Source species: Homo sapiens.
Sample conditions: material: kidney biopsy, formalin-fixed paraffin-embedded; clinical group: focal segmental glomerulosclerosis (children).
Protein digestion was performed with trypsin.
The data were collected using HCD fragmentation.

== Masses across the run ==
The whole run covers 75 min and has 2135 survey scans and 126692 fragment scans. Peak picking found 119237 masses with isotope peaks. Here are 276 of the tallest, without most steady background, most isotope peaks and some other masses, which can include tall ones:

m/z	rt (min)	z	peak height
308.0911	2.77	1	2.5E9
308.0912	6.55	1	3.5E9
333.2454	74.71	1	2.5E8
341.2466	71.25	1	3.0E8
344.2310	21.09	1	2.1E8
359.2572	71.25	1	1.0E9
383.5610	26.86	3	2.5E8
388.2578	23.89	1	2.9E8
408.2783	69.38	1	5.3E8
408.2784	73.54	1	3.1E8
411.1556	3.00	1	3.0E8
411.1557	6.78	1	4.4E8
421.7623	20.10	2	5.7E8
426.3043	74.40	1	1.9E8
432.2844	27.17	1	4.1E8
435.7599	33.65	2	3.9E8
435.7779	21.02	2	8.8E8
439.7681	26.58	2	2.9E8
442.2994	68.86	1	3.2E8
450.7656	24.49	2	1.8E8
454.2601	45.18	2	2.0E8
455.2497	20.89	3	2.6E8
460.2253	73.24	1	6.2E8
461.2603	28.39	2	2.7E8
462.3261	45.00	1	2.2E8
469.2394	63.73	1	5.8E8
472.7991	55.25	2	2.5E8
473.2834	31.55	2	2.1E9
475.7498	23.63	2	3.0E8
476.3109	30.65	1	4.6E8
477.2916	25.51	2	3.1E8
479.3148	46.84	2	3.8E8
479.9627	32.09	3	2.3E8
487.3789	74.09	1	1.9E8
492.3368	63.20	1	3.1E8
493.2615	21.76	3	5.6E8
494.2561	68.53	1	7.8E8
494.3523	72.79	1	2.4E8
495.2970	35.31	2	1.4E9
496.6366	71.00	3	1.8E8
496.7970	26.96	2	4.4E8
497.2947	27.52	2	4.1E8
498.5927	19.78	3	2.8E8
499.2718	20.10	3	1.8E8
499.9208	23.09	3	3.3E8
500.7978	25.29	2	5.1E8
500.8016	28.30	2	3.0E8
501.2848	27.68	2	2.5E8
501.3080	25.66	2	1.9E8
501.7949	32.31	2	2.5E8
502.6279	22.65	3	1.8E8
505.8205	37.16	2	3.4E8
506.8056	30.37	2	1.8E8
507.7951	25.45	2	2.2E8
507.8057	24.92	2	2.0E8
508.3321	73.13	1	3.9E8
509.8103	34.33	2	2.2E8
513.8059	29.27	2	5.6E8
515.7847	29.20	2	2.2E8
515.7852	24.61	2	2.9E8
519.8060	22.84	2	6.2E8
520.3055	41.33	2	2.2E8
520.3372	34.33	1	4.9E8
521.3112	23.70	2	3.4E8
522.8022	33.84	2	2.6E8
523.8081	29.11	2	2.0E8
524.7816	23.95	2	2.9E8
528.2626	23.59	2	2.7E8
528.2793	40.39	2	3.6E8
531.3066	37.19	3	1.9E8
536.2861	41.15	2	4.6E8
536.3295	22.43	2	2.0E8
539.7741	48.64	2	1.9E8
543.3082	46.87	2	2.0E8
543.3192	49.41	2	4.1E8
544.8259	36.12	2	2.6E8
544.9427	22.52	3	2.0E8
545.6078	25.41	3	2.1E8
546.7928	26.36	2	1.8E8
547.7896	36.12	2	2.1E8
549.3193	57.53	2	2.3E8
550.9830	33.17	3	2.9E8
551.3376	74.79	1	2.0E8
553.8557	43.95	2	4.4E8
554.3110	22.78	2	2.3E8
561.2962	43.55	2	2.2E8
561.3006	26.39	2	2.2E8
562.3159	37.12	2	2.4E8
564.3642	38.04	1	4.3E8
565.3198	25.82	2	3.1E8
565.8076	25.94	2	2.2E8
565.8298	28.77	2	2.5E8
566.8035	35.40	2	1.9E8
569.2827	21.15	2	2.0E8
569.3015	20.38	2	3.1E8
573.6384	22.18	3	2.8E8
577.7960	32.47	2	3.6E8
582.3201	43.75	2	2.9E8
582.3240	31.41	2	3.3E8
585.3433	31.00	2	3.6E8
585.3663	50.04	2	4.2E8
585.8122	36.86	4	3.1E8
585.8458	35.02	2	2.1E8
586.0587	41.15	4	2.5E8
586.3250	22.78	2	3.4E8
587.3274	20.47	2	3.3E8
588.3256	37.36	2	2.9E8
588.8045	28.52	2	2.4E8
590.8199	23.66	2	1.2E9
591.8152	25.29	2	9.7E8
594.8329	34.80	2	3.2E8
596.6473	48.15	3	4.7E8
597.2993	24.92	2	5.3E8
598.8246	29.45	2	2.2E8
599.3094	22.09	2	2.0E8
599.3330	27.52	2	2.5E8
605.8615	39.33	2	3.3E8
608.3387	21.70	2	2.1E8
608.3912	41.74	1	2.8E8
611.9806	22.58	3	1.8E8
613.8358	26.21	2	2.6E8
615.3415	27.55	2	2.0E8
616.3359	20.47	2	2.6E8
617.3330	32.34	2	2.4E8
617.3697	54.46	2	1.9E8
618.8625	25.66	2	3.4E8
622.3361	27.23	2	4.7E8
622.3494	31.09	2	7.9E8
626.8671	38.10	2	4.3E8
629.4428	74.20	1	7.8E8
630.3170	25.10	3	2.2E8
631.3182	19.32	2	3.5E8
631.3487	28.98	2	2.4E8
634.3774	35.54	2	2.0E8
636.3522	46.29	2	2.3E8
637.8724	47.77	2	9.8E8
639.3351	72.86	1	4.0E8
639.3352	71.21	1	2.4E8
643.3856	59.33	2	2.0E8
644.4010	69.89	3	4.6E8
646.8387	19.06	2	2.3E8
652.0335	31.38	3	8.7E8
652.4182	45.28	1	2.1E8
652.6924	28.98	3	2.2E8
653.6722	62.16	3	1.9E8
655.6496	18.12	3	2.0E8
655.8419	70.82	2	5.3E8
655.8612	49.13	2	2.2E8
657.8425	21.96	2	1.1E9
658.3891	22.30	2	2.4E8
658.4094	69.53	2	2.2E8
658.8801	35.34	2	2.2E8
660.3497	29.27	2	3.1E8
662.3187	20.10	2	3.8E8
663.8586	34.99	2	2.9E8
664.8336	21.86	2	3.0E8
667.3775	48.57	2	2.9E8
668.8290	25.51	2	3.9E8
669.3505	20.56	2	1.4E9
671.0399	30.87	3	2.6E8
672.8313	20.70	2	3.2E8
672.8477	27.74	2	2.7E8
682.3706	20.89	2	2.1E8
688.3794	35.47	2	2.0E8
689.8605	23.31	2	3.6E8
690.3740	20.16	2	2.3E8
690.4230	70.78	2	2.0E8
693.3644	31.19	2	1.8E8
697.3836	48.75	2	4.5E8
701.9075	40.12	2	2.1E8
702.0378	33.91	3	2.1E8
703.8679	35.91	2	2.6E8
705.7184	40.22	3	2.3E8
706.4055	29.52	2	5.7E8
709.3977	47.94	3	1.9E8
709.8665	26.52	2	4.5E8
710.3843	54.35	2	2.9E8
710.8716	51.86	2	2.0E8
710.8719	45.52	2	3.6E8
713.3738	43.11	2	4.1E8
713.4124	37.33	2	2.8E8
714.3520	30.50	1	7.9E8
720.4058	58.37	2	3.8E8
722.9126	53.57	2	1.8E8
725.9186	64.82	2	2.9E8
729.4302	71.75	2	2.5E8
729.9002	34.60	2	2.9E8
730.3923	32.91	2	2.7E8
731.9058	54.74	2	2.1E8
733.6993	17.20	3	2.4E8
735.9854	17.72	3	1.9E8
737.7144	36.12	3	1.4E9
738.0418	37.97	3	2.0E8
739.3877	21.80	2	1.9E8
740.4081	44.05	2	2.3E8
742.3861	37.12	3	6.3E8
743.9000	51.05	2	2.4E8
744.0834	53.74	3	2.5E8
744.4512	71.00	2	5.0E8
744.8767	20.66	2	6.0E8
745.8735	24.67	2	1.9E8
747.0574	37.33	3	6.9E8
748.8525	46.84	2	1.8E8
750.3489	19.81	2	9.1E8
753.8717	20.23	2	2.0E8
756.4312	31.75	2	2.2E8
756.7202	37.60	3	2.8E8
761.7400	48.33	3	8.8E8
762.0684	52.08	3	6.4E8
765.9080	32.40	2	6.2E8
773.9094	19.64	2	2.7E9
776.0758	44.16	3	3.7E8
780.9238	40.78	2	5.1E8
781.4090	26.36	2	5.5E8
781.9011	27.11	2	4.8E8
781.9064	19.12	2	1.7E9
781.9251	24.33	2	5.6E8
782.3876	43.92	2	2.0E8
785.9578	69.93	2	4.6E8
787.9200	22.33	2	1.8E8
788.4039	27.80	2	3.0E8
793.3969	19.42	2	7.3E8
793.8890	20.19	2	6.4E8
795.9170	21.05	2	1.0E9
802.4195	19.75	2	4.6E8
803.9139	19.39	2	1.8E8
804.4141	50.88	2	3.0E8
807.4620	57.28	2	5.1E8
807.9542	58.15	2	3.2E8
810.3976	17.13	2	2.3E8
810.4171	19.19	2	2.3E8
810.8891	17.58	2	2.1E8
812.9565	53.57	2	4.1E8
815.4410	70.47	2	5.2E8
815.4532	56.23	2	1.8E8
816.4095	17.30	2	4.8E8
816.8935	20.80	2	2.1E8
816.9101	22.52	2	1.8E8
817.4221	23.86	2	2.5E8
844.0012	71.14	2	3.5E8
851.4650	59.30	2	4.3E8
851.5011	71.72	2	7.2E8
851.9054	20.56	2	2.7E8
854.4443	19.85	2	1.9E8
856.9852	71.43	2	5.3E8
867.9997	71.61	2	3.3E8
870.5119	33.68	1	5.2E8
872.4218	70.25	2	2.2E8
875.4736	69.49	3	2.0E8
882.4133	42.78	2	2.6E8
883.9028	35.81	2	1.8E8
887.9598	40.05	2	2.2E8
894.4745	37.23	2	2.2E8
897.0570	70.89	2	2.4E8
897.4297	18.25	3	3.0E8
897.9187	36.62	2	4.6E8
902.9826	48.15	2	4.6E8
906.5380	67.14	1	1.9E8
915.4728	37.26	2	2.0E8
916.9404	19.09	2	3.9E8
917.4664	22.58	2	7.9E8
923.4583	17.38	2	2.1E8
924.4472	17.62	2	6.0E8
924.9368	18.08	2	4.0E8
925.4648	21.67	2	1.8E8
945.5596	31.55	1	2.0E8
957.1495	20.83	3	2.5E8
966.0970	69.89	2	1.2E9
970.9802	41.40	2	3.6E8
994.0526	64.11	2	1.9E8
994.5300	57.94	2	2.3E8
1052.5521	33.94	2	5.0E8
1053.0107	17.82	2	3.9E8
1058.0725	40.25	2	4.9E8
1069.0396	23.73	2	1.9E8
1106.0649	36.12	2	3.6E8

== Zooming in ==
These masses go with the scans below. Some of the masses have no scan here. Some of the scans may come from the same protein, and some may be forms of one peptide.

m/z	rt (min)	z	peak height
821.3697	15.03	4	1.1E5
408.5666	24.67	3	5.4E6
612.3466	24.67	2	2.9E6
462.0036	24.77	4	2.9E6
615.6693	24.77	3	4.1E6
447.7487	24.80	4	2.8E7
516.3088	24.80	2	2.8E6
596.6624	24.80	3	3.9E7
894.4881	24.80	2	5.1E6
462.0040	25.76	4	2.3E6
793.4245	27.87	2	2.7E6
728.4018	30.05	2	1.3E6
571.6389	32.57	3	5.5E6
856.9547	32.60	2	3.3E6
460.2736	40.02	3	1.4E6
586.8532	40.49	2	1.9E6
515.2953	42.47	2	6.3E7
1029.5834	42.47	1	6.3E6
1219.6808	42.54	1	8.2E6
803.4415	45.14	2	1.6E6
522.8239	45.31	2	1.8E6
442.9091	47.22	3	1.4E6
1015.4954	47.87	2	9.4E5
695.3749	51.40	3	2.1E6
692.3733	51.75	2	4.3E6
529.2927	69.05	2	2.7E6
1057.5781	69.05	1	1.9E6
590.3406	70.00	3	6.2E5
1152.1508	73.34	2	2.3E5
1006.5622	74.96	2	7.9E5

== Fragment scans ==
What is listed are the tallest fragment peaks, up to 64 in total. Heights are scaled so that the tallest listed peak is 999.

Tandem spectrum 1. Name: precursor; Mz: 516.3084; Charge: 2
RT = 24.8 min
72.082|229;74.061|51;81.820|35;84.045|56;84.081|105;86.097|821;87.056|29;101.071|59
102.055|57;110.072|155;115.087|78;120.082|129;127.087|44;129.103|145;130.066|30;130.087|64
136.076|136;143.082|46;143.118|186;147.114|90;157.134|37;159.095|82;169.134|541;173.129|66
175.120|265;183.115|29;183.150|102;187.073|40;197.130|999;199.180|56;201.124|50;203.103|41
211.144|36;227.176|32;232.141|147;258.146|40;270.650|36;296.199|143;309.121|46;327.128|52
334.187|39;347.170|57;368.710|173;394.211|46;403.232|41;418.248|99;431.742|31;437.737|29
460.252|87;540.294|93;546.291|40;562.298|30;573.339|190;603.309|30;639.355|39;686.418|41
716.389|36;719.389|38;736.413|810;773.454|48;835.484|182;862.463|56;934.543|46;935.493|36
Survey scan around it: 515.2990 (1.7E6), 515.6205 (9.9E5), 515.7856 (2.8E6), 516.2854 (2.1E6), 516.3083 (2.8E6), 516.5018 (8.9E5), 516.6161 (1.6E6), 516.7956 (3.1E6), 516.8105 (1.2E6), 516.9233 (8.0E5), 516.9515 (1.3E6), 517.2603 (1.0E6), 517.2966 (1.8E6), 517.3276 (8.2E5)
What each peak is: y1 +R = 175.120 | y3 +LD = 403.232 | y4 +H = 540.294 | y4 2+ = 270.650 | y5 +V = 639.355 | y6 +P = 736.413 | y6 2+ = 368.710 | y7 +V = 835.484 | y7 2+ = 418.248 | y8 +V = 934.543 | b2 +PV = 197.130 | b3 +V = 296.199 | y6-NH3 = 719.389 | a2 = 169.134 | PVH internal = 334.187 | PVHLD internal = 562.298 | Imm-V = 72.082 | Imm-L/I = 86.097 | Imm-H = 110.072
Best candidate: PVVPVHLDR 99%

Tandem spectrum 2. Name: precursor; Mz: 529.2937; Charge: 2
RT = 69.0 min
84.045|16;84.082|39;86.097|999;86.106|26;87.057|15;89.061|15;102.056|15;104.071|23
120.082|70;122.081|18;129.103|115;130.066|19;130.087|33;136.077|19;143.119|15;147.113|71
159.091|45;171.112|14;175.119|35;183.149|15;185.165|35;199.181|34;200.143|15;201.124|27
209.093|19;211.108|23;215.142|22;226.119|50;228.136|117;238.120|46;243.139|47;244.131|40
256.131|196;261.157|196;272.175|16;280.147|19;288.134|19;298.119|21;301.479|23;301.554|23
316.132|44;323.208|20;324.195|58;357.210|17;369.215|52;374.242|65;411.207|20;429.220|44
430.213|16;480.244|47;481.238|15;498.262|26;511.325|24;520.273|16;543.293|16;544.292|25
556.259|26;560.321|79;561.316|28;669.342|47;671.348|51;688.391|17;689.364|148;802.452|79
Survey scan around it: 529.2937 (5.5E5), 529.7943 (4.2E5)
What each peak is: y1 +K = 147.113 | y2 +N = 261.157 | y3 +L = 374.242 | y4 +W = 560.321 | y5 +E = 689.364 | y6 +I = 802.452 | b2 +(fo)-NL = 256.131 | b3 +I = 369.215 | b4 +E = 498.262 | y1-H2O = 129.103 | y1-NH3 = 130.087 | y2-NH3 = 244.131 | y4-NH3 = 543.293 | y5-H2O = 671.348 | b2-H2O = 238.120 | b4-H2O = 480.244 | a2 = 228.136 | EW-CO internal = 288.134 | EW-H2O internal = 298.119 | EW internal = 316.132 | Imm-E-H2O = 84.045 | Imm-K-NH3 = 84.082 | Imm-L/I = 86.097 | Imm-N = 87.057 | Imm-E = 102.056 | Imm-W = 159.091
Best candidate: (fo)-NLIEWLNK 85%

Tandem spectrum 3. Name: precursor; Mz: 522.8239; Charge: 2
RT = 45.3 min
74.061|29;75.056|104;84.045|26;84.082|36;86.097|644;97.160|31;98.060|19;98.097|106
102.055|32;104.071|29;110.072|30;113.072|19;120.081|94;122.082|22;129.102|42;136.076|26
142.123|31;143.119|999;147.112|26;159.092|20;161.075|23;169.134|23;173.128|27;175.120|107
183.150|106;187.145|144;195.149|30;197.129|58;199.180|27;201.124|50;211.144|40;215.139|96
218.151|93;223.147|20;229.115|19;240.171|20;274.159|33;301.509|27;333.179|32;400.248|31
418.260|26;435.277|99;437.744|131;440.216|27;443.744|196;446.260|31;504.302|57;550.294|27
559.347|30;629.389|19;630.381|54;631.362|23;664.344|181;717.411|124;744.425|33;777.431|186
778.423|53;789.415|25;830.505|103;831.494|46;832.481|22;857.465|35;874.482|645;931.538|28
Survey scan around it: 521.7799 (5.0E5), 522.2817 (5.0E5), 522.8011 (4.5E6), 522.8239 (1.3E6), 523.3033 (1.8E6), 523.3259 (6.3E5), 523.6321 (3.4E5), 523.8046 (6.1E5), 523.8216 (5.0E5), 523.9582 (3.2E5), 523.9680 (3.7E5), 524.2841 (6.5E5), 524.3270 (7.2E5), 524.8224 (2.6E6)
What each peak is: no assignments
Best candidate: unassigned

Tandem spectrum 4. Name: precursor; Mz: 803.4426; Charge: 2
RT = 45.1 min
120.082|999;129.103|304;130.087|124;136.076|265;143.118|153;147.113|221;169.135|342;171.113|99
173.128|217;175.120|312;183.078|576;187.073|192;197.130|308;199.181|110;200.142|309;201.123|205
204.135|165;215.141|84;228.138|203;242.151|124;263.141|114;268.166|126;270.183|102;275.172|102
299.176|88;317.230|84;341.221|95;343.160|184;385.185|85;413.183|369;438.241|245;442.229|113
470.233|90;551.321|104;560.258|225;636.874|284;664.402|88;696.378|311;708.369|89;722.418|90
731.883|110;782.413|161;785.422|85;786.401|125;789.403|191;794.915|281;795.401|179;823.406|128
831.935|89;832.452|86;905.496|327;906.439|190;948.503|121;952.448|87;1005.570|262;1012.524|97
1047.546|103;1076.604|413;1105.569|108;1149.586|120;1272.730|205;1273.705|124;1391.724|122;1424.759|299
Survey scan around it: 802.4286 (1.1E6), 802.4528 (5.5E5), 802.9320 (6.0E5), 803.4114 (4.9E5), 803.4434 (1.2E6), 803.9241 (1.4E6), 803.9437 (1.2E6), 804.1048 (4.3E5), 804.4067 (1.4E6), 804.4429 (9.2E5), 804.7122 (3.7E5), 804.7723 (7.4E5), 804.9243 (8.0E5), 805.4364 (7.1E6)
What each peak is: y1 +K = 147.113 | y2 +G = 204.135 | y3 +A = 275.172 | y4 +Y = 438.241 | y5 +I = 551.321 | y6 +L = 664.402 | y9 +GQK(fo) = 1005.570 | y10 +A = 1076.604 | y12 +PV = 1272.730 | y12 2+ = 636.874 | b2 +DA = 187.073 | y1-H2O = 129.103 | y1-NH3 = 130.087 | b4-H2O = 413.183 | precursor-NH3 2+ = 794.915 | PVA internal = 268.166 | Imm-F = 120.082 | Imm-Y = 136.076
Best candidate: DAFPVAGQK(fo)LIYAGK 90%

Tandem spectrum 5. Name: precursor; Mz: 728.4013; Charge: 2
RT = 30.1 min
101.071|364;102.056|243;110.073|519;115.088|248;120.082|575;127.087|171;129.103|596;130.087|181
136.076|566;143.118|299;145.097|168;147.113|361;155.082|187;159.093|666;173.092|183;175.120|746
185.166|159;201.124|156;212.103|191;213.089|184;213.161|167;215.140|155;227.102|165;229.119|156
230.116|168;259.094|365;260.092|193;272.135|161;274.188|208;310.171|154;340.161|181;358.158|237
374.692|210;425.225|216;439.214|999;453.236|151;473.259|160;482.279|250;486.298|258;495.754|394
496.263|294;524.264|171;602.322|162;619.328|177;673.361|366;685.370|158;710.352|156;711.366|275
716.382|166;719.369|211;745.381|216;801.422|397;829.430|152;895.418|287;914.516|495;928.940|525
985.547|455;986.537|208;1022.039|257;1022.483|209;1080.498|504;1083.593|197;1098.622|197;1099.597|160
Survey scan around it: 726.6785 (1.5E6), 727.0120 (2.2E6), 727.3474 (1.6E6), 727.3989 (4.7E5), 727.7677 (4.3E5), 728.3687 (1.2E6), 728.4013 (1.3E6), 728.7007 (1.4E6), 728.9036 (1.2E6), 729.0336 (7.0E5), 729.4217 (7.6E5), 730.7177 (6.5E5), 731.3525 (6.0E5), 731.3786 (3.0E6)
What each peak is: y1 +R = 175.120 | y5 = 602.322 | y6 +A = 673.361 | y7 +Q = 801.422 | y8 +L = 914.516 | y9 +A = 985.547 | y10 +L = 1098.622 | b2 +EE = 259.094 | b3 +V = 358.158 | b4-H2O = 453.236 | b5-H2O = 524.264 | a1 = 102.056 | Imm-Q = 101.071
Best candidate: EEVLALQAEVAQR 99%

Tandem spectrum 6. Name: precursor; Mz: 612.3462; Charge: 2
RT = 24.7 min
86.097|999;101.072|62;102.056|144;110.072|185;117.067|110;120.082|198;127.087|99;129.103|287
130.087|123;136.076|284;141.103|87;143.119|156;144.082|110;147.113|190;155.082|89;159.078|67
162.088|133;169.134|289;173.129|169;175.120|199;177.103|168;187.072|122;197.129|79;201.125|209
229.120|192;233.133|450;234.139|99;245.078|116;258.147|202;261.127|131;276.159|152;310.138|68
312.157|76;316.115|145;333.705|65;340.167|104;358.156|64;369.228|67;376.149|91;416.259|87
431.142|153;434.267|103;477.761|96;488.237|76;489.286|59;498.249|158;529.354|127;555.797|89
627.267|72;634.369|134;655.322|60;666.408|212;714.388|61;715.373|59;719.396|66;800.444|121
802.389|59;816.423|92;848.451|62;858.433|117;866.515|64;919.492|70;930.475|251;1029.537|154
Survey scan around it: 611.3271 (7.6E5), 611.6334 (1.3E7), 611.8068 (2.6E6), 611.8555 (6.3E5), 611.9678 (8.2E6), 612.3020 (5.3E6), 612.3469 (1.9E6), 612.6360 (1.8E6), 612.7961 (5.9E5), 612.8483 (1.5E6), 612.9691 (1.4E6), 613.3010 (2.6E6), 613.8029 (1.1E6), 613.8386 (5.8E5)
What each peak is: y1 +R = 175.120 | y3 +QL = 416.259 | y4 +L = 529.354 | y5 +H = 666.408 | y5 2+ = 333.705 | y7 +SI = 866.515 | y9 2+ +DE = 555.797 | b2 +ID = 229.120 | b3 +E = 358.156 | y8-H2O 2+ = 489.286 | a2 = 201.125 | Imm-L/I = 86.097 | Imm-Q = 101.072 | Imm-E = 102.056 | Imm-H = 110.072
Best candidate: IDESIHLQLR 99%

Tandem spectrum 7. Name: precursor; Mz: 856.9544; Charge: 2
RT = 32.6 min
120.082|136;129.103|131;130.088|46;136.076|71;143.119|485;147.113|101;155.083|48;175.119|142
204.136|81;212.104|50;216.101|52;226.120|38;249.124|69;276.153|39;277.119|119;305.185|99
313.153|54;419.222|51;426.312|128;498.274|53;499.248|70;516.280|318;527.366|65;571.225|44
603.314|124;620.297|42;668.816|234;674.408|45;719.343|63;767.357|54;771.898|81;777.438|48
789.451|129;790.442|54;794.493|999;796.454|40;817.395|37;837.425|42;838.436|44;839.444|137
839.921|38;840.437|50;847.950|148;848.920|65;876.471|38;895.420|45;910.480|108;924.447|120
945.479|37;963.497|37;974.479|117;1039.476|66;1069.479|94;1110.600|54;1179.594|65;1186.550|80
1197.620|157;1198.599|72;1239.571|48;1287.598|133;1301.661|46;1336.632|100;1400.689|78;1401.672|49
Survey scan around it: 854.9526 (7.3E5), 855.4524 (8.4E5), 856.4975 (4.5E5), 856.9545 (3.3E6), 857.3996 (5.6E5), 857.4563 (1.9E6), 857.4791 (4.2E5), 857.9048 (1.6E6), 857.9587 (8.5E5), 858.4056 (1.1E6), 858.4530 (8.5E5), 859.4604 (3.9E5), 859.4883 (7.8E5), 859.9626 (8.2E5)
What each peak is: y1 +K = 147.113 | y2 +G = 204.136 | y3 +T = 305.185 | y4 +N = 419.222 | y5 +P = 516.280 | y6 +S = 603.314 | y8 +SF = 837.425 | y9 +S = 924.447 | y10 +D = 1039.476 | y11 +F = 1186.550 | y12 +T = 1287.598 | y13 +L = 1400.689 | y14 2+ +K(me) = 771.898 | b4 = 426.312 | b5 +T = 527.366 | b7 +FD = 789.451 | b8 +S = 876.471 | b10 +SF = 1110.600 | b11 +S = 1197.620 | y1-H2O = 129.103 | y1-NH3 = 130.088 | y5-H2O = 498.274 | y5-NH3 = 499.248 | b11-H2O = 1179.594 | a2 = 143.119 | precursor-H2O 2+ = 847.950 | PN internal = 212.104 | NT internal = 216.101 | TF internal = 249.124 | PNT internal = 313.153 | Imm-F = 120.082
Best candidate: GLK(me)LTFDSSFSPNTGK 90%

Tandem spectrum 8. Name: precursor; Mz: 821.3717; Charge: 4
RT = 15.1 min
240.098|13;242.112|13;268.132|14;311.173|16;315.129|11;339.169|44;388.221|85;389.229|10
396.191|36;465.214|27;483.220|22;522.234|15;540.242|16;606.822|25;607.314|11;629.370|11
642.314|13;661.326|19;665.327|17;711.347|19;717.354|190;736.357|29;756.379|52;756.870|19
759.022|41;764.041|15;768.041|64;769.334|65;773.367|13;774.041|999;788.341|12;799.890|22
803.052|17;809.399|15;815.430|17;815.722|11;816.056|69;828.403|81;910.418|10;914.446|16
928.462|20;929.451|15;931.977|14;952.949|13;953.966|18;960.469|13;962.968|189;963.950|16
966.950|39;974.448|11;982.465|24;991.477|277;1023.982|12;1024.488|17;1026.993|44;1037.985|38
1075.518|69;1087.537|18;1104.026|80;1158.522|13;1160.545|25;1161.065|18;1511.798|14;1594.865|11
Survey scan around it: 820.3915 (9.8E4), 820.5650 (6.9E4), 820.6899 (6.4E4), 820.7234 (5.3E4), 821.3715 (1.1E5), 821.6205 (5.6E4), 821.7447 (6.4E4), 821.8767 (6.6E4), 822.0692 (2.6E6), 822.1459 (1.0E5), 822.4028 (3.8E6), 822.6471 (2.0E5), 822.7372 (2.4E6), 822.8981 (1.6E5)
What each peak is: no assignments
Best candidate: unknown

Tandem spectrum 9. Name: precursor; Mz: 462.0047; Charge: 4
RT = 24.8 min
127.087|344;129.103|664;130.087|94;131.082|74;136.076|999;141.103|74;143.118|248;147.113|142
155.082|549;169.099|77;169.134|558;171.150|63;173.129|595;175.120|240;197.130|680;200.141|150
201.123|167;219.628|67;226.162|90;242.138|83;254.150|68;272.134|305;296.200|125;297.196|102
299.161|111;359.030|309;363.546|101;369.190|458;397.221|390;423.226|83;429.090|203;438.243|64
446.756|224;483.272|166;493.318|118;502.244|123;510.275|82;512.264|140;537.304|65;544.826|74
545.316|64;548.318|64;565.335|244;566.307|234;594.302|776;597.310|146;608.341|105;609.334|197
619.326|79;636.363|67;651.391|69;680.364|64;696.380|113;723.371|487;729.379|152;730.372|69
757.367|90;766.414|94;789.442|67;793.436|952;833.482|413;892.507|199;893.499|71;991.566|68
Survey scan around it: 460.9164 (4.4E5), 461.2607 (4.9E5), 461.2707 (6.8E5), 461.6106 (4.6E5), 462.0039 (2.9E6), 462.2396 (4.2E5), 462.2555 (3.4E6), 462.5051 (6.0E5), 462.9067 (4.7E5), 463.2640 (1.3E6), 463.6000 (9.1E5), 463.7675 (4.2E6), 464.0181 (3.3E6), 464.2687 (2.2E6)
What each peak is: y1 +R = 175.120 | y4 +H(cam)LD = 597.310 | y4 2+ = 299.161 | y5 +V = 696.380 | y6 +P = 793.436 | y6 2+ = 397.221 | y7 +V = 892.507 | y7 2+ = 446.756 | y8 +V = 991.566 | y9 3+ +P = 363.546 | b2 +RD = 272.134 | b3 +P = 369.190 | b5 +PQ = 594.302 | b6 +Y = 757.367 | y7-NH3 2+ = 438.243 | b10-H2O 2+ = 566.307 | PVV internal = 296.200 | PVH(cam)LD internal = 619.326 | Imm-Y = 136.076
Best candidate: RDPPQYPVVPVH(cam)LDR 70%

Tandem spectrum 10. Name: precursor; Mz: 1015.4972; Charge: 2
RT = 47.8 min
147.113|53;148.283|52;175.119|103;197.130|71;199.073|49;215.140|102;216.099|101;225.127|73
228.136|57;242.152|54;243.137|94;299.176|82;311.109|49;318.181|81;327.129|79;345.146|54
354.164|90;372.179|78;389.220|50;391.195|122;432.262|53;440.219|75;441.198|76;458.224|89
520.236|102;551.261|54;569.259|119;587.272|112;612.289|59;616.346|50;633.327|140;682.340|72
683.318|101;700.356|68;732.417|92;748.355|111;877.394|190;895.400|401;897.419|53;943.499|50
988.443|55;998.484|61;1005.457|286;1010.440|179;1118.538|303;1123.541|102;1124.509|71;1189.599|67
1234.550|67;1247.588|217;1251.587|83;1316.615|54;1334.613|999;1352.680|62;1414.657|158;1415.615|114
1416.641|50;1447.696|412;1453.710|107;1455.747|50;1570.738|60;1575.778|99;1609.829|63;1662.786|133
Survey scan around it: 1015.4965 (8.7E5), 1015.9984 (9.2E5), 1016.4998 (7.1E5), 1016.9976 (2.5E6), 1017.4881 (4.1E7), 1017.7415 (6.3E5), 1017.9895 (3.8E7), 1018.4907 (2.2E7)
What each peak is: y1 +K = 147.113 | y5 = 612.289 | y6 +A = 683.318 | y8 +PD = 895.400 | y9 +D = 1010.440 | y11 +QI = 1251.587 | y12 +Y = 1414.657 | y13 +K(fo) = 1570.738 | b3 +FGI = 318.181 | b4 +A = 389.220 | b6 +AK(fo) = 616.346 | y8-H2O = 877.394 | y11-NH3 = 1234.550 | b10-NH3 = 1118.538 | GIA internal = 242.152 | IDPD internal = 441.198
Best candidate: FGIAAK(fo)YQIDPDAC(cam)FSAK 90%

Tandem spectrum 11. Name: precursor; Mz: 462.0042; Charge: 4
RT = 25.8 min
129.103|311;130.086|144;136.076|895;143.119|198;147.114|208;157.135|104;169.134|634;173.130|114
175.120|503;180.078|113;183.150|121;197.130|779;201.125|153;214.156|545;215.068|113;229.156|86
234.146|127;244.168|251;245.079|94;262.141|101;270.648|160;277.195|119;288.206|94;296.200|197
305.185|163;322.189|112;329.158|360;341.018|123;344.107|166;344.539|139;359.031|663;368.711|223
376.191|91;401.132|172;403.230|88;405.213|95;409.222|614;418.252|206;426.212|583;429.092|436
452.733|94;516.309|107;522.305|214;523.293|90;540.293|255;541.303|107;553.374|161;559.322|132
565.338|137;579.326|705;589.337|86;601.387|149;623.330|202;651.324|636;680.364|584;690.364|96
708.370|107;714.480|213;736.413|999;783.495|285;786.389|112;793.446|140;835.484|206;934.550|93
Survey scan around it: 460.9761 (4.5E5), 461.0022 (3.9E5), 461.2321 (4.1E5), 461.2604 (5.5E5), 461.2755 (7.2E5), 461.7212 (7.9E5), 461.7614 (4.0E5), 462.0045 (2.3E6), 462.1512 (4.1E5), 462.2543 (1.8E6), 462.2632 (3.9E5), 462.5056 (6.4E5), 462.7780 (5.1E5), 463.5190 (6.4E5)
Against scan 1, the neutral mass is about 813.39 Da heavier. The peaks in common include that scan's y1, y3, y4, y4 2+, y6, y6 2+, y7 and y8.
What each peak is: y1 +R = 175.120 | y3 +LD = 403.230 | y4 +H = 540.293 | y4 2+ = 270.648 | y6 +PV = 736.413 | y6 2+ = 368.711 | y7 +V = 835.484 | y8 +V = 934.550 | y9 2+ +P = 516.309 | y9 3+ = 344.539 | b2 +(cam)-RD = 329.158 | b3 +P = 426.212 | b5 +PQ = 651.324 | a5 = 623.330 | PVV internal = 296.200 | Imm-Y = 136.076
Best candidate: (cam)-RDPPQYPVVPVHLDR 70%

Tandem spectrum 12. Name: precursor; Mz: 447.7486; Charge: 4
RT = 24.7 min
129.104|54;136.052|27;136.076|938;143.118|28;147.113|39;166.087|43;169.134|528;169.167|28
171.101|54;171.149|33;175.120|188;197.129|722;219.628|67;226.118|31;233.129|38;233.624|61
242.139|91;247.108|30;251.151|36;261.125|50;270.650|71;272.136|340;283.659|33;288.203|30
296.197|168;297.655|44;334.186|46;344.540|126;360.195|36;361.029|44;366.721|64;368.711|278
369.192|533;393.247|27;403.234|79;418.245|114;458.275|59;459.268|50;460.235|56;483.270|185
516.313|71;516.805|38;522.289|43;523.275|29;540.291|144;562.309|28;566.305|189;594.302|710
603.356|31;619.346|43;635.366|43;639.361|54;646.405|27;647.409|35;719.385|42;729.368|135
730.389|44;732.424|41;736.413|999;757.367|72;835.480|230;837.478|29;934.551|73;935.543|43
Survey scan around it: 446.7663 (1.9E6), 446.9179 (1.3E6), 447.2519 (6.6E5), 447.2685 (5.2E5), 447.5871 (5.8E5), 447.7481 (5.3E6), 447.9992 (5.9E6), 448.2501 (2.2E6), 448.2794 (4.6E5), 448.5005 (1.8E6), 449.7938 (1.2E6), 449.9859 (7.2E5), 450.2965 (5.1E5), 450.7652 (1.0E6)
Relative to scan 1, the neutral mass is about 756.36 Da heavier. The two peak together, so the shorter may have broken off the longer in the ion source. Shared peaks include scan 1's y4, y4 2+, y5, y6, y6 2+, y7, y7 2+ and y8.
What each peak is: y1 +R = 175.120 | y3 +LD = 403.234 | y4 +H = 540.291 | y4 2+ = 270.650 | y5 +V = 639.361 | y6 +P = 736.413 | y6 2+ = 368.711 | y7 +V = 835.480 | y7 2+ = 418.245 | y8 +V = 934.551 | y9 3+ +P = 344.540 | b2 +RD = 272.136 | b3 +P = 369.192 | b4 2+ +P = 233.624 | b5 +Q = 594.302 | b5 2+ = 297.655 | b6 +Y = 757.367 | y6-NH3 = 719.385 | y6-NH3 2+ = 360.195 | y8-NH3 2+ = 459.268 | b10-H2O 2+ = 566.305 | a6 = 729.368 | PV-CO internal = 169.134 | PV internal = 197.129 | PQ internal = 226.118 | YP-CO internal = 233.129 | HL internal = 251.151 | YP internal = 261.125 | PVV internal = 296.197 | PVH internal = 334.186 | Imm-Y = 136.076
Best candidate: RDPPQYPVVPVHLDR 99%

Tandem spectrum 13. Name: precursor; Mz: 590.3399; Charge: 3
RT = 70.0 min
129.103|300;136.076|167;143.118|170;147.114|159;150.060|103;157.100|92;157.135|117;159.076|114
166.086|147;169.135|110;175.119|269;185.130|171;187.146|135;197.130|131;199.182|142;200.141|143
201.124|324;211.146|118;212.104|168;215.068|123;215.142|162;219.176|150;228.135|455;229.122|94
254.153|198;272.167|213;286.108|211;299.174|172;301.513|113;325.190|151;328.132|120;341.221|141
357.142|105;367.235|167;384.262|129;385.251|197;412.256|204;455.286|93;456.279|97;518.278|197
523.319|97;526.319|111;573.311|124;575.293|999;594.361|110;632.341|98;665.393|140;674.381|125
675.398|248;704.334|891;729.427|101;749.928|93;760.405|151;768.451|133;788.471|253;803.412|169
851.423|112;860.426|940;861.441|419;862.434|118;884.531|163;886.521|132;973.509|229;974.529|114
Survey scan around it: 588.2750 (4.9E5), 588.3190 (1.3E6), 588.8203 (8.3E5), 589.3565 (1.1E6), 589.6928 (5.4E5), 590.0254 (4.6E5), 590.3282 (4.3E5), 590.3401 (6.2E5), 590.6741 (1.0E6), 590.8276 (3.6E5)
What each peak is: y1 +R = 175.119 | y6 = 575.293 | y7 +E = 704.334 | y8 +V = 803.412 | y9 +G = 860.426 | y10 +I = 973.509 | b3 +GGI = 228.135 | b4 +L = 341.221 | b5 +A = 412.256 | b8-H2O = 665.393 | a3 = 200.141 | a5 = 384.262
Best candidate: GGILAIASLIGVEGGNATR 99%

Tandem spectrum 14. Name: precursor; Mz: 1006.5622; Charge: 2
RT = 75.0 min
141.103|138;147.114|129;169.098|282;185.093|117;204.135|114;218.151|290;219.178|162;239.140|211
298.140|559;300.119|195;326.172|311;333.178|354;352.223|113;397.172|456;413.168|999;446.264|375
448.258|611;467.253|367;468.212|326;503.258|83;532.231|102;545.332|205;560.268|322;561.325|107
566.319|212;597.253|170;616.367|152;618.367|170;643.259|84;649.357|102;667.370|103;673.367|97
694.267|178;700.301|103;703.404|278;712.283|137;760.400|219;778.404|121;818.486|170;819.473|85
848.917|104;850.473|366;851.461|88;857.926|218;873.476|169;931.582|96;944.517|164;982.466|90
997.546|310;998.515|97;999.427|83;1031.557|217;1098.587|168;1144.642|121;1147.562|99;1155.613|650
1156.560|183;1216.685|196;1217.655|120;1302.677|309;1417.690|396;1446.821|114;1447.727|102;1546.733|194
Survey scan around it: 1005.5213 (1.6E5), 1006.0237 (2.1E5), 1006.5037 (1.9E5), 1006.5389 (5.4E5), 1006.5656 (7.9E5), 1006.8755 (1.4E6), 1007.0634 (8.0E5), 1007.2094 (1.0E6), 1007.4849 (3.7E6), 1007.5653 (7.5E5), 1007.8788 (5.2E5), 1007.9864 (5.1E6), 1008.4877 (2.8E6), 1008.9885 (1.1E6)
What each peak is: y1 +K = 147.114 | y2 +G = 204.135 | y4 +PF = 448.258 | y6 +GL = 618.367 | y8 +SL = 818.486 | y12 = 1216.685 | y13 2+ +E = 673.367 | b2 +(fo)-LP = 239.140 | b3 +I = 352.223 | b4 +D = 467.253 | b5 +V = 566.319 | b6 +T = 667.370 | b9 +EGE = 982.466 | b6-H2O = 649.357 | b7-H2O = 778.404 | precursor-H2O 2+ = 997.546 | PID internal = 326.172
Best candidate: (fo)-LPIDVTEGEVISLGLPFGK 90%

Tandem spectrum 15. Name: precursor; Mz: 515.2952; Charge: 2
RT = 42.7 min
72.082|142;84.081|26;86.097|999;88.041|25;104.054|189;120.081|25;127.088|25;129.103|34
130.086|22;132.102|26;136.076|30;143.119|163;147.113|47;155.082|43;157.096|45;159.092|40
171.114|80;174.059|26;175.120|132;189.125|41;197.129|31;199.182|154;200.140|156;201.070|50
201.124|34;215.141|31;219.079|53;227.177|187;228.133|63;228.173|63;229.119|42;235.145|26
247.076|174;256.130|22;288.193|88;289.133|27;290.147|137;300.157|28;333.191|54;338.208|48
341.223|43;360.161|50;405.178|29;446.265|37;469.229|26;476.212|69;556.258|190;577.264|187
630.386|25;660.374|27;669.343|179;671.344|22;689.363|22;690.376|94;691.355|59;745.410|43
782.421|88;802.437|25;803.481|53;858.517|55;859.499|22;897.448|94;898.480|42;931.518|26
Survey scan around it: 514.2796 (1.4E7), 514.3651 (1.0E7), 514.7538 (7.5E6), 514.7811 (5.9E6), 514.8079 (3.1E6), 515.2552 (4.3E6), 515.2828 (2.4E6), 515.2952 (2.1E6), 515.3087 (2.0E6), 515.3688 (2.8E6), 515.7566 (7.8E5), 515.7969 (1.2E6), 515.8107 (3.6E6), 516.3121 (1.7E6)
Against scan 2, this peptide measures about 28.00 Da lighter. The peaks in common include that scan's y1, y5 and y6. Shifted by that mass: scan 2's b2 to 228.133, b3 to 341.223.
What each peak is: y1 +K = 147.113 | y5 = 689.363 | y6 +I = 802.437 | b2 +NL = 228.133 | b3 +I = 341.223 | y1-H2O = 129.103 | y1-NH3 = 130.086 | y5-H2O = 671.344 | a2 = 200.140 | Imm-K-NH3 = 84.081 | Imm-L/I = 86.097 | Imm-W = 159.092
Best candidate: NLIEWLNK 90%
Likely co-fragmented peptide: MDILSYMR/2 at m/z 514.75, with y1 = 175.120 | b2 = 247.076 | b3 = 360.161 | y4 = 556.258 | y5 = 669.343 | y6 = 782.421 | y7 = 897.448

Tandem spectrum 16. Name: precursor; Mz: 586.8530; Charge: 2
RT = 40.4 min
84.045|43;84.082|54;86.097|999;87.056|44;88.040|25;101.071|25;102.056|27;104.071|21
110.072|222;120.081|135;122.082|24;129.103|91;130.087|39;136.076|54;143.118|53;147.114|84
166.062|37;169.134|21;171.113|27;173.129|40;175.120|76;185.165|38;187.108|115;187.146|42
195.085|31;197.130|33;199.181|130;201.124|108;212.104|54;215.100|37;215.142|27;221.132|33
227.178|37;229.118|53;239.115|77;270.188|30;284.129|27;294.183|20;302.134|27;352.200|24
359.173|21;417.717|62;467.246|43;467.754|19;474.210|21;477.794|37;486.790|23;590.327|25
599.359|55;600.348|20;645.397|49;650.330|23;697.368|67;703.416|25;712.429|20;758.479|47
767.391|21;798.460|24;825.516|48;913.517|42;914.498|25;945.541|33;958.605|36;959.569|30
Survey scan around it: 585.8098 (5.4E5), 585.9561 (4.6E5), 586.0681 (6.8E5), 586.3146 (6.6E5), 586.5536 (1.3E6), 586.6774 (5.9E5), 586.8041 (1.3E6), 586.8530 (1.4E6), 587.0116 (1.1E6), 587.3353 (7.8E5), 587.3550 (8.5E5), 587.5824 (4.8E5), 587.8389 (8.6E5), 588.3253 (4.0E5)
What each peak is: y1 +K = 147.114 | y5 = 645.397 | y6 +L = 758.479 | y8 +SL = 958.605 | b2 +DV = 215.100 | b3 +S = 302.134 | b8 = 913.517 | y1-H2O = 129.103 | y1-NH3 = 130.087 | b3-H2O = 284.129 | a1 = 88.040 | a2 = 187.108 | Imm-Q-NH3 = 84.045 | Imm-K-NH3 = 84.082 | Imm-L/I = 86.097 | Imm-Q = 101.071
Best candidate: DVSLLTQK(fo)LK 60%; or DVSLLT(fo)QKLK 5%
The fragments leave the site open.

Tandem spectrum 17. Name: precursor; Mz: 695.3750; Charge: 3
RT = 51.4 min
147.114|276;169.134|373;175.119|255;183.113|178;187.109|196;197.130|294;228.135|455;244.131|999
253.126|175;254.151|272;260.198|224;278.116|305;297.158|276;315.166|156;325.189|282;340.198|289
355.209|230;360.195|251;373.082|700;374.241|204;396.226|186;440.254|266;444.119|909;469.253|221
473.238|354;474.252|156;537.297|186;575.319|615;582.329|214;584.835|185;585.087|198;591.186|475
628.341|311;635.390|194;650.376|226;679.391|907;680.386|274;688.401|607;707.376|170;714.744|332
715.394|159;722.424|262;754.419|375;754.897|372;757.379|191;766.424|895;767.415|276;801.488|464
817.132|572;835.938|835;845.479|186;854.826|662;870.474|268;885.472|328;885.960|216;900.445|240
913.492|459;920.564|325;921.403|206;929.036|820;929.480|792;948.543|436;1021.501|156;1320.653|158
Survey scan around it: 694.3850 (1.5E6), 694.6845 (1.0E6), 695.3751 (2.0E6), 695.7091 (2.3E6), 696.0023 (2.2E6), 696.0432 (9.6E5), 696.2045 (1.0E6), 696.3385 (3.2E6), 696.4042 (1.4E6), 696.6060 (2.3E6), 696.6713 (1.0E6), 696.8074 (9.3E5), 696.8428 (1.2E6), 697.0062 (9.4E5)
What each peak is: y1 +K = 147.114 | y2 +L = 260.198 | y3 +N = 374.241 | y14 2+ = 835.938 | y15 2+ +V = 885.472 | b3 +AGV = 228.135 | b4 +S = 315.166 | b4-H2O = 297.158 | b5-H2O = 396.226
Best candidate: AGVSVYGIVK(me)DSEDIYNLK 40%; or AGVSVYGIVKDSE(me)DIYNLK 15%; or AGVSVYGIVKDSED(me)IYNLK 10%; or AGVSVYGIVKD(me)SEDIYNLK 10%
The fragments leave the site open.

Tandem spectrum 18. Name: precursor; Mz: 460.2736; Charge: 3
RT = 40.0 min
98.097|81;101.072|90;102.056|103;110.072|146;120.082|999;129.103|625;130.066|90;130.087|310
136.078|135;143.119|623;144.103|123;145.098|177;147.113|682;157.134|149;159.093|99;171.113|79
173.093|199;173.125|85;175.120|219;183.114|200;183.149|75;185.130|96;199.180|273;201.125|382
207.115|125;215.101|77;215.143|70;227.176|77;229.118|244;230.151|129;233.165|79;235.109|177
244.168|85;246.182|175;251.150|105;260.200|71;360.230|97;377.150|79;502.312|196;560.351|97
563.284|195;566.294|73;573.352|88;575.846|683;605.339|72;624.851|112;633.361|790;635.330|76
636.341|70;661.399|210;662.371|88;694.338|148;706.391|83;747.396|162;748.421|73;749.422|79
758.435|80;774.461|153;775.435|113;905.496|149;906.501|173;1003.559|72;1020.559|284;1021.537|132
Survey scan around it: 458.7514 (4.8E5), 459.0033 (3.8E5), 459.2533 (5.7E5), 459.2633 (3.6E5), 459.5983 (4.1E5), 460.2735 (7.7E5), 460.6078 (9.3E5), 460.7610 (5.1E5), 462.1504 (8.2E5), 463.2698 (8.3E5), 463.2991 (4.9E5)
What each peak is: y1 +K = 147.113 | y2 +V = 246.182 | y3 +N = 360.230 | y5 +SL = 560.351 | y6 +T = 661.399 | y7 +L = 774.461 | y9 2+ +SK(me) = 502.312 | y10 2+ +F = 575.846 | y11 2+ +D = 633.361 | b2 +ID = 229.118 | b5 +FSK(me) = 605.339 | b8 +LTS = 906.501 | y1-H2O = 129.103 | y1-NH3 = 130.087 | y11-NH3 2+ = 624.851 | a2 = 201.125 | FS-CO internal = 207.115 | SK(me) internal = 230.151 | FS internal = 235.109 | Imm-F = 120.082
Best candidate: IDFSK(me)LTSLNVK 85%

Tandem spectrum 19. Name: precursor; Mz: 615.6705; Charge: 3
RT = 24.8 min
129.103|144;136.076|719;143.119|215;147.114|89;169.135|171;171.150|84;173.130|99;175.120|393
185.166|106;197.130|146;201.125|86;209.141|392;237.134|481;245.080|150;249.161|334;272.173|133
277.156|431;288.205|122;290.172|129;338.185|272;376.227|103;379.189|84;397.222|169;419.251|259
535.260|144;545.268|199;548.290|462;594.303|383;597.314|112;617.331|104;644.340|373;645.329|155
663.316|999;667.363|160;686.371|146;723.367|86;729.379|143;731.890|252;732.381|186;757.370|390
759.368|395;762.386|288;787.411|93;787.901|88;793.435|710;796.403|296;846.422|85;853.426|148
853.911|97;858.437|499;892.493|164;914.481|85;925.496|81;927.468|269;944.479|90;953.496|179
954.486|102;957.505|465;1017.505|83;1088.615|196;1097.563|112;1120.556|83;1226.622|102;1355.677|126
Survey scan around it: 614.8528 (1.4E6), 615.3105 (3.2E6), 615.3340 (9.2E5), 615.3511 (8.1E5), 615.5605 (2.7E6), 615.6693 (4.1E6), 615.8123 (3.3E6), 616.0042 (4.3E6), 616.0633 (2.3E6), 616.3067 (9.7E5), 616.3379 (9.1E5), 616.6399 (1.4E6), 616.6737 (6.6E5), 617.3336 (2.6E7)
What each peak is: y1 +R = 175.120 | y4 +H(cam)LD = 597.314 | y6 +PV = 793.435 | y6 2+ = 397.222 | y9 +PVV = 1088.615 | b5 = 594.303 | b6 +Y = 757.370 | b6 2+ = 379.189 | b8 +PV = 953.496 | a8 = 925.496 | Imm-Y = 136.076
Best candidate: RDPPQYPVVPVH(cam)LDR 35%

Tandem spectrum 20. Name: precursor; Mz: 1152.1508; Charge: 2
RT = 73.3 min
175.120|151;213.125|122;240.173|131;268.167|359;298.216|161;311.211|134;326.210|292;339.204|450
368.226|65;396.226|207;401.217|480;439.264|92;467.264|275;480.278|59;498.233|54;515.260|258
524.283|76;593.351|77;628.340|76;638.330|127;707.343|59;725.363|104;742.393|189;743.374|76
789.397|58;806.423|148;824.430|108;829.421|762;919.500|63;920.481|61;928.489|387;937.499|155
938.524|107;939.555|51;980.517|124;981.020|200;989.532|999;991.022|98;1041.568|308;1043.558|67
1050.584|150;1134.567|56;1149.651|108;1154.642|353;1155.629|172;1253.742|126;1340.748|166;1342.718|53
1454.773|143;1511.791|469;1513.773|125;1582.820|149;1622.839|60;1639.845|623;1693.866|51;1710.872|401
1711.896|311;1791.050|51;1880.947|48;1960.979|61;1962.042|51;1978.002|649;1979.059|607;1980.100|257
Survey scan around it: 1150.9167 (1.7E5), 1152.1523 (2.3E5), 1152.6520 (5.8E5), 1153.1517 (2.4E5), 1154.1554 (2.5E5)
What each peak is: y1 +R = 175.120 | y3 +PE = 401.217 | y4 +N = 515.260 | y5 +L = 628.340 | y6 +N = 742.393 | y7 +S = 829.421 | y8 +V = 928.489 | y9 +L = 1041.568 | y10 +L = 1154.642 | y11 +V = 1253.742 | y12 +S = 1340.748 | y13 +N = 1454.773 | y14 +G = 1511.791 | y16 +GA = 1639.845 | y20 2+ = 989.532 | b2 +(fo)-IA = 213.125 | b3 +I = 326.210 | b5 +PG = 480.278 | y4-NH3 = 498.233 | y6-NH3 = 725.363 | y16-NH3 = 1622.839 | y17-NH3 = 1693.866 | y20-H2O 2+ = 980.517 | y20-NH3 2+ = 981.020 | a3 = 298.216 | IPG internal = 268.167 | AIPG internal = 339.204 | PGLAG internal = 396.226 | PGLAGA internal = 467.264
Best candidate: (fo)-IAIPGLAGAGNSVLLVSNLNPER 85%

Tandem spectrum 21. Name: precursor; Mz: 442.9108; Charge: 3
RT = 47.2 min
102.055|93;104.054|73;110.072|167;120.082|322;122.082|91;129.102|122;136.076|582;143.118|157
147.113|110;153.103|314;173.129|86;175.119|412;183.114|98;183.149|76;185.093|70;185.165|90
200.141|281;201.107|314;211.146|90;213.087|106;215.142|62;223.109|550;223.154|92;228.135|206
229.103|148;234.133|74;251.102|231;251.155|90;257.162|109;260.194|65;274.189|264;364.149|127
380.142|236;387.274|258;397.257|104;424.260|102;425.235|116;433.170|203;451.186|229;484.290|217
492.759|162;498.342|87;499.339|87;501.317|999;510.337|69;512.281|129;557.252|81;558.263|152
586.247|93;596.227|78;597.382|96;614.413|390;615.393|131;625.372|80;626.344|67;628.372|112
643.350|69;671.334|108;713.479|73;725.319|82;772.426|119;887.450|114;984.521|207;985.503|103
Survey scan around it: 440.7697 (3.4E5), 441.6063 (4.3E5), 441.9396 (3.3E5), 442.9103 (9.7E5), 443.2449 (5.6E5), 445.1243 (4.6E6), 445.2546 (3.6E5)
What each peak is: y1 +R = 175.119 | y2 +V = 274.189 | y3 +I = 387.274 | y4 +N = 501.317 | y6 +VL = 713.479 | b2 +SY = 251.102 | b3 +E = 380.142 | b4 +A = 451.186 | y2-NH3 = 257.162 | y4-NH3 = 484.290 | y5-NH3 = 597.382 | b4-H2O = 433.170 | a2 = 223.109 | LN-CO internal = 200.141 | LN internal = 228.135 | Imm-E = 102.055 | Imm-Y = 136.076
Best candidate: SYEAYVLNIVR 99%

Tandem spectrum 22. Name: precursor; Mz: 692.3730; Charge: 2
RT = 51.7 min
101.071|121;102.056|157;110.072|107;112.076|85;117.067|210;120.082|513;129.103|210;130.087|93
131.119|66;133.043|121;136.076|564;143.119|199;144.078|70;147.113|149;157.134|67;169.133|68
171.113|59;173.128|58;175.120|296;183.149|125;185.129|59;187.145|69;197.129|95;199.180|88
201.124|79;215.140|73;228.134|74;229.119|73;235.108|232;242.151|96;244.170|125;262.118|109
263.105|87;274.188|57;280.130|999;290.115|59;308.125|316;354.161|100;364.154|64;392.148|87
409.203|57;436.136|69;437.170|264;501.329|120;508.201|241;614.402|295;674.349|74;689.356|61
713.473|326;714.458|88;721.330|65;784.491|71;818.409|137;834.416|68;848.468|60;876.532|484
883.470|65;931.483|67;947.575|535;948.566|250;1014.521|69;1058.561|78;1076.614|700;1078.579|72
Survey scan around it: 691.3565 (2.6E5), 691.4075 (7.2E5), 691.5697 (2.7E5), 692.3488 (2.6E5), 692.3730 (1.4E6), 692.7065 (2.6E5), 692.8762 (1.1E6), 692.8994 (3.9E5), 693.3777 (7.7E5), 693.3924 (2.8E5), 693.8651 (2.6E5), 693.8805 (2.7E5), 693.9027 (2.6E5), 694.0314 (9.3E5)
Against scan 21, the neutral mass is about 57.02 Da heavier. Shared peaks include that scan's y1, y2 and y6. Shifted by that mass: scan 21's b2 to 308.125, b3 to 437.170, b4 to 508.201.
What each peak is: y1 +R = 175.120 | y2 +V = 274.188 | y5 +LNI = 614.402 | y6 +V = 713.473 | y7 +Y = 876.532 | y8 +A = 947.575 | y9 +E = 1076.614 | b2 +(cam)-SY = 308.125 | b3 +E = 437.170 | b4 +A = 508.201 | b2-H2O = 290.115 | a1 = 117.067 | a2 = 280.130 | LN internal = 228.134 | AY internal = 235.108 | YEA internal = 364.154 | Imm-E = 102.056 | Imm-Y = 136.076
Best candidate: (cam)-SYEAYVLNIVR 70%

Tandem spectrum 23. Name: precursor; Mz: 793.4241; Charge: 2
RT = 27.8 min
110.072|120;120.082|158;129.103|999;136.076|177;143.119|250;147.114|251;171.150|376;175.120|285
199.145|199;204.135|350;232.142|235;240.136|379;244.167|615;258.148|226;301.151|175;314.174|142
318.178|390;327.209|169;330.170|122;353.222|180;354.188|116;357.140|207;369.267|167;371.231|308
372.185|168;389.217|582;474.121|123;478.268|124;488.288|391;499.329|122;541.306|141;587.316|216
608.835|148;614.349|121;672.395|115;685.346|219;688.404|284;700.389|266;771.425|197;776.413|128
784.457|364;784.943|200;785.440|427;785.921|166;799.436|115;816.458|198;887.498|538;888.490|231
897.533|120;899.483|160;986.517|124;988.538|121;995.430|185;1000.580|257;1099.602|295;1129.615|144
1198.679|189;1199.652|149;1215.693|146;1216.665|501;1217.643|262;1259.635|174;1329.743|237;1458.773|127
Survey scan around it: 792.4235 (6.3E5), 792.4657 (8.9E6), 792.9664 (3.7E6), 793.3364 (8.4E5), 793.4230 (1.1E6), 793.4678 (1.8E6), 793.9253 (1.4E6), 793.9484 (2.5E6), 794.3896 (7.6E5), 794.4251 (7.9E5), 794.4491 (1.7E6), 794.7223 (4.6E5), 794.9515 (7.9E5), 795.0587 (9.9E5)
What each peak is: y1 +K = 147.114 | y2 +P = 244.167 | y4 +K(fo)V = 499.329 | y5 +D = 614.349 | y7 +GL = 784.457 | y8 +L = 897.533 | y10 +SD = 1099.602 | y11 +C(cam) = 1259.635 | b2 +VV = 199.145 | b3 +Q = 327.209 | y1-H2O = 129.103 | y10-H2O 2+ = 541.306 | y12-H2O 2+ = 685.346 | a2 = 171.150 | K(fo)VP internal = 353.222
Best candidate: VVQC(cam)SDLGLDK(fo)VPK 85%

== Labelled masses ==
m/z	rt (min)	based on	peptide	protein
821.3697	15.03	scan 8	unknown	-
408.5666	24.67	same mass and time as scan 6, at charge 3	IDESIHLQLR	EIF3L
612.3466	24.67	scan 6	IDESIHLQLR	EIF3L
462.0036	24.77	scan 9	RDPPQYPVVPVH(cam)LDR (uncertain)	RNASE2, if the peptide is right
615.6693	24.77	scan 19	RDPPQYPVVPVH(cam)LDR (only a guess)	RNASE2, if the peptide is right
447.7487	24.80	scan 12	RDPPQYPVVPVHLDR	RNASE2
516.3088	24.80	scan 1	PVVPVHLDR	RNASE2
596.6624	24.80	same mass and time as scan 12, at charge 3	RDPPQYPVVPVHLDR	RNASE2
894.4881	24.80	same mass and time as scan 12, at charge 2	RDPPQYPVVPVHLDR	RNASE2
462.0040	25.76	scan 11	(cam)-RDPPQYPVVPVHLDR (uncertain)	RNASE2, if the peptide is right
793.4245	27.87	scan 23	VVQC(cam)SDLGLDK(fo)VPK	DCN
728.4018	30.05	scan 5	EEVLALQAEVAQR	MOCS3
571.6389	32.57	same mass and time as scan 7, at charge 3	GLK(me)LTFDSSFSPNTGK	VDAC1
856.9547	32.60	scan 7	GLK(me)LTFDSSFSPNTGK	VDAC1
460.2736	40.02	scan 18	IDFSK(me)LTSLNVK	PTBP1 (or a close relative)
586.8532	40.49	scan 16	DVSLLTQK(fo)LK (uncertain)	CMBL, if the peptide is right
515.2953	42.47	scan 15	NLIEWLNK	CMBL
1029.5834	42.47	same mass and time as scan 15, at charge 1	NLIEWLNK	CMBL
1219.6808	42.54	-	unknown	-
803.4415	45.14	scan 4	DAFPVAGQK(fo)LIYAGK	RAD23B (or a close relative)
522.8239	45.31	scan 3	unknown	-
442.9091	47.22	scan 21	SYEAYVLNIVR	ATP1B1
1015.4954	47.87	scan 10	FGIAAK(fo)YQIDPDAC(cam)FSAK	VDAC1
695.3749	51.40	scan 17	AGVSVYGIVK(me)DSEDIYNLK (site uncertain)	CMBL
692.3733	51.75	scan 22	(cam)-SYEAYVLNIVR (uncertain)	ATP1B1, if the peptide is right
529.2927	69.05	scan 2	(fo)-NLIEWLNK	CMBL
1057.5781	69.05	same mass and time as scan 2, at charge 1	(fo)-NLIEWLNK	CMBL
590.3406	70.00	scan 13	GGILAIASLIGVEGGNATR	MTOR
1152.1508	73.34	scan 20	(fo)-IAIPGLAGAGNSVLLVSNLNPER	PTBP1
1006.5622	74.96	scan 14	(fo)-LPIDVTEGEVISLGLPFGK	PTBP1

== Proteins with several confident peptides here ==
- Scans 1 and 12: 2 peptides of Non-secretory ribonuclease (RNASE2, P10153). These scans cover residues 145-159 of its 161 residues. Scans 9, 11 and 19 may belong here too.
- Scans 2, 15 and 17: 2 peptides of Carboxymethylenebutenolidase homolog (CMBL, Q96DG6). These scans cover residues 150-168 and 236-243 of its 245 residues. Scan 16 may belong here too.
- Scans 7 and 10: 2 peptides of Non-selective voltage-gated ion channel VDAC1 (VDAC1, P21796). These scans cover residues 94-109 and 219-236 of its 283 residues.
- Scans 14, 18 and 20: 3 peptides of Polypyrimidine tract-binding protein 1 (PTBP1, P26599). These scans cover residues 66-84, 255-266 and 352-374 of its 557 residues. 1 of the peptides could also come from a close relative.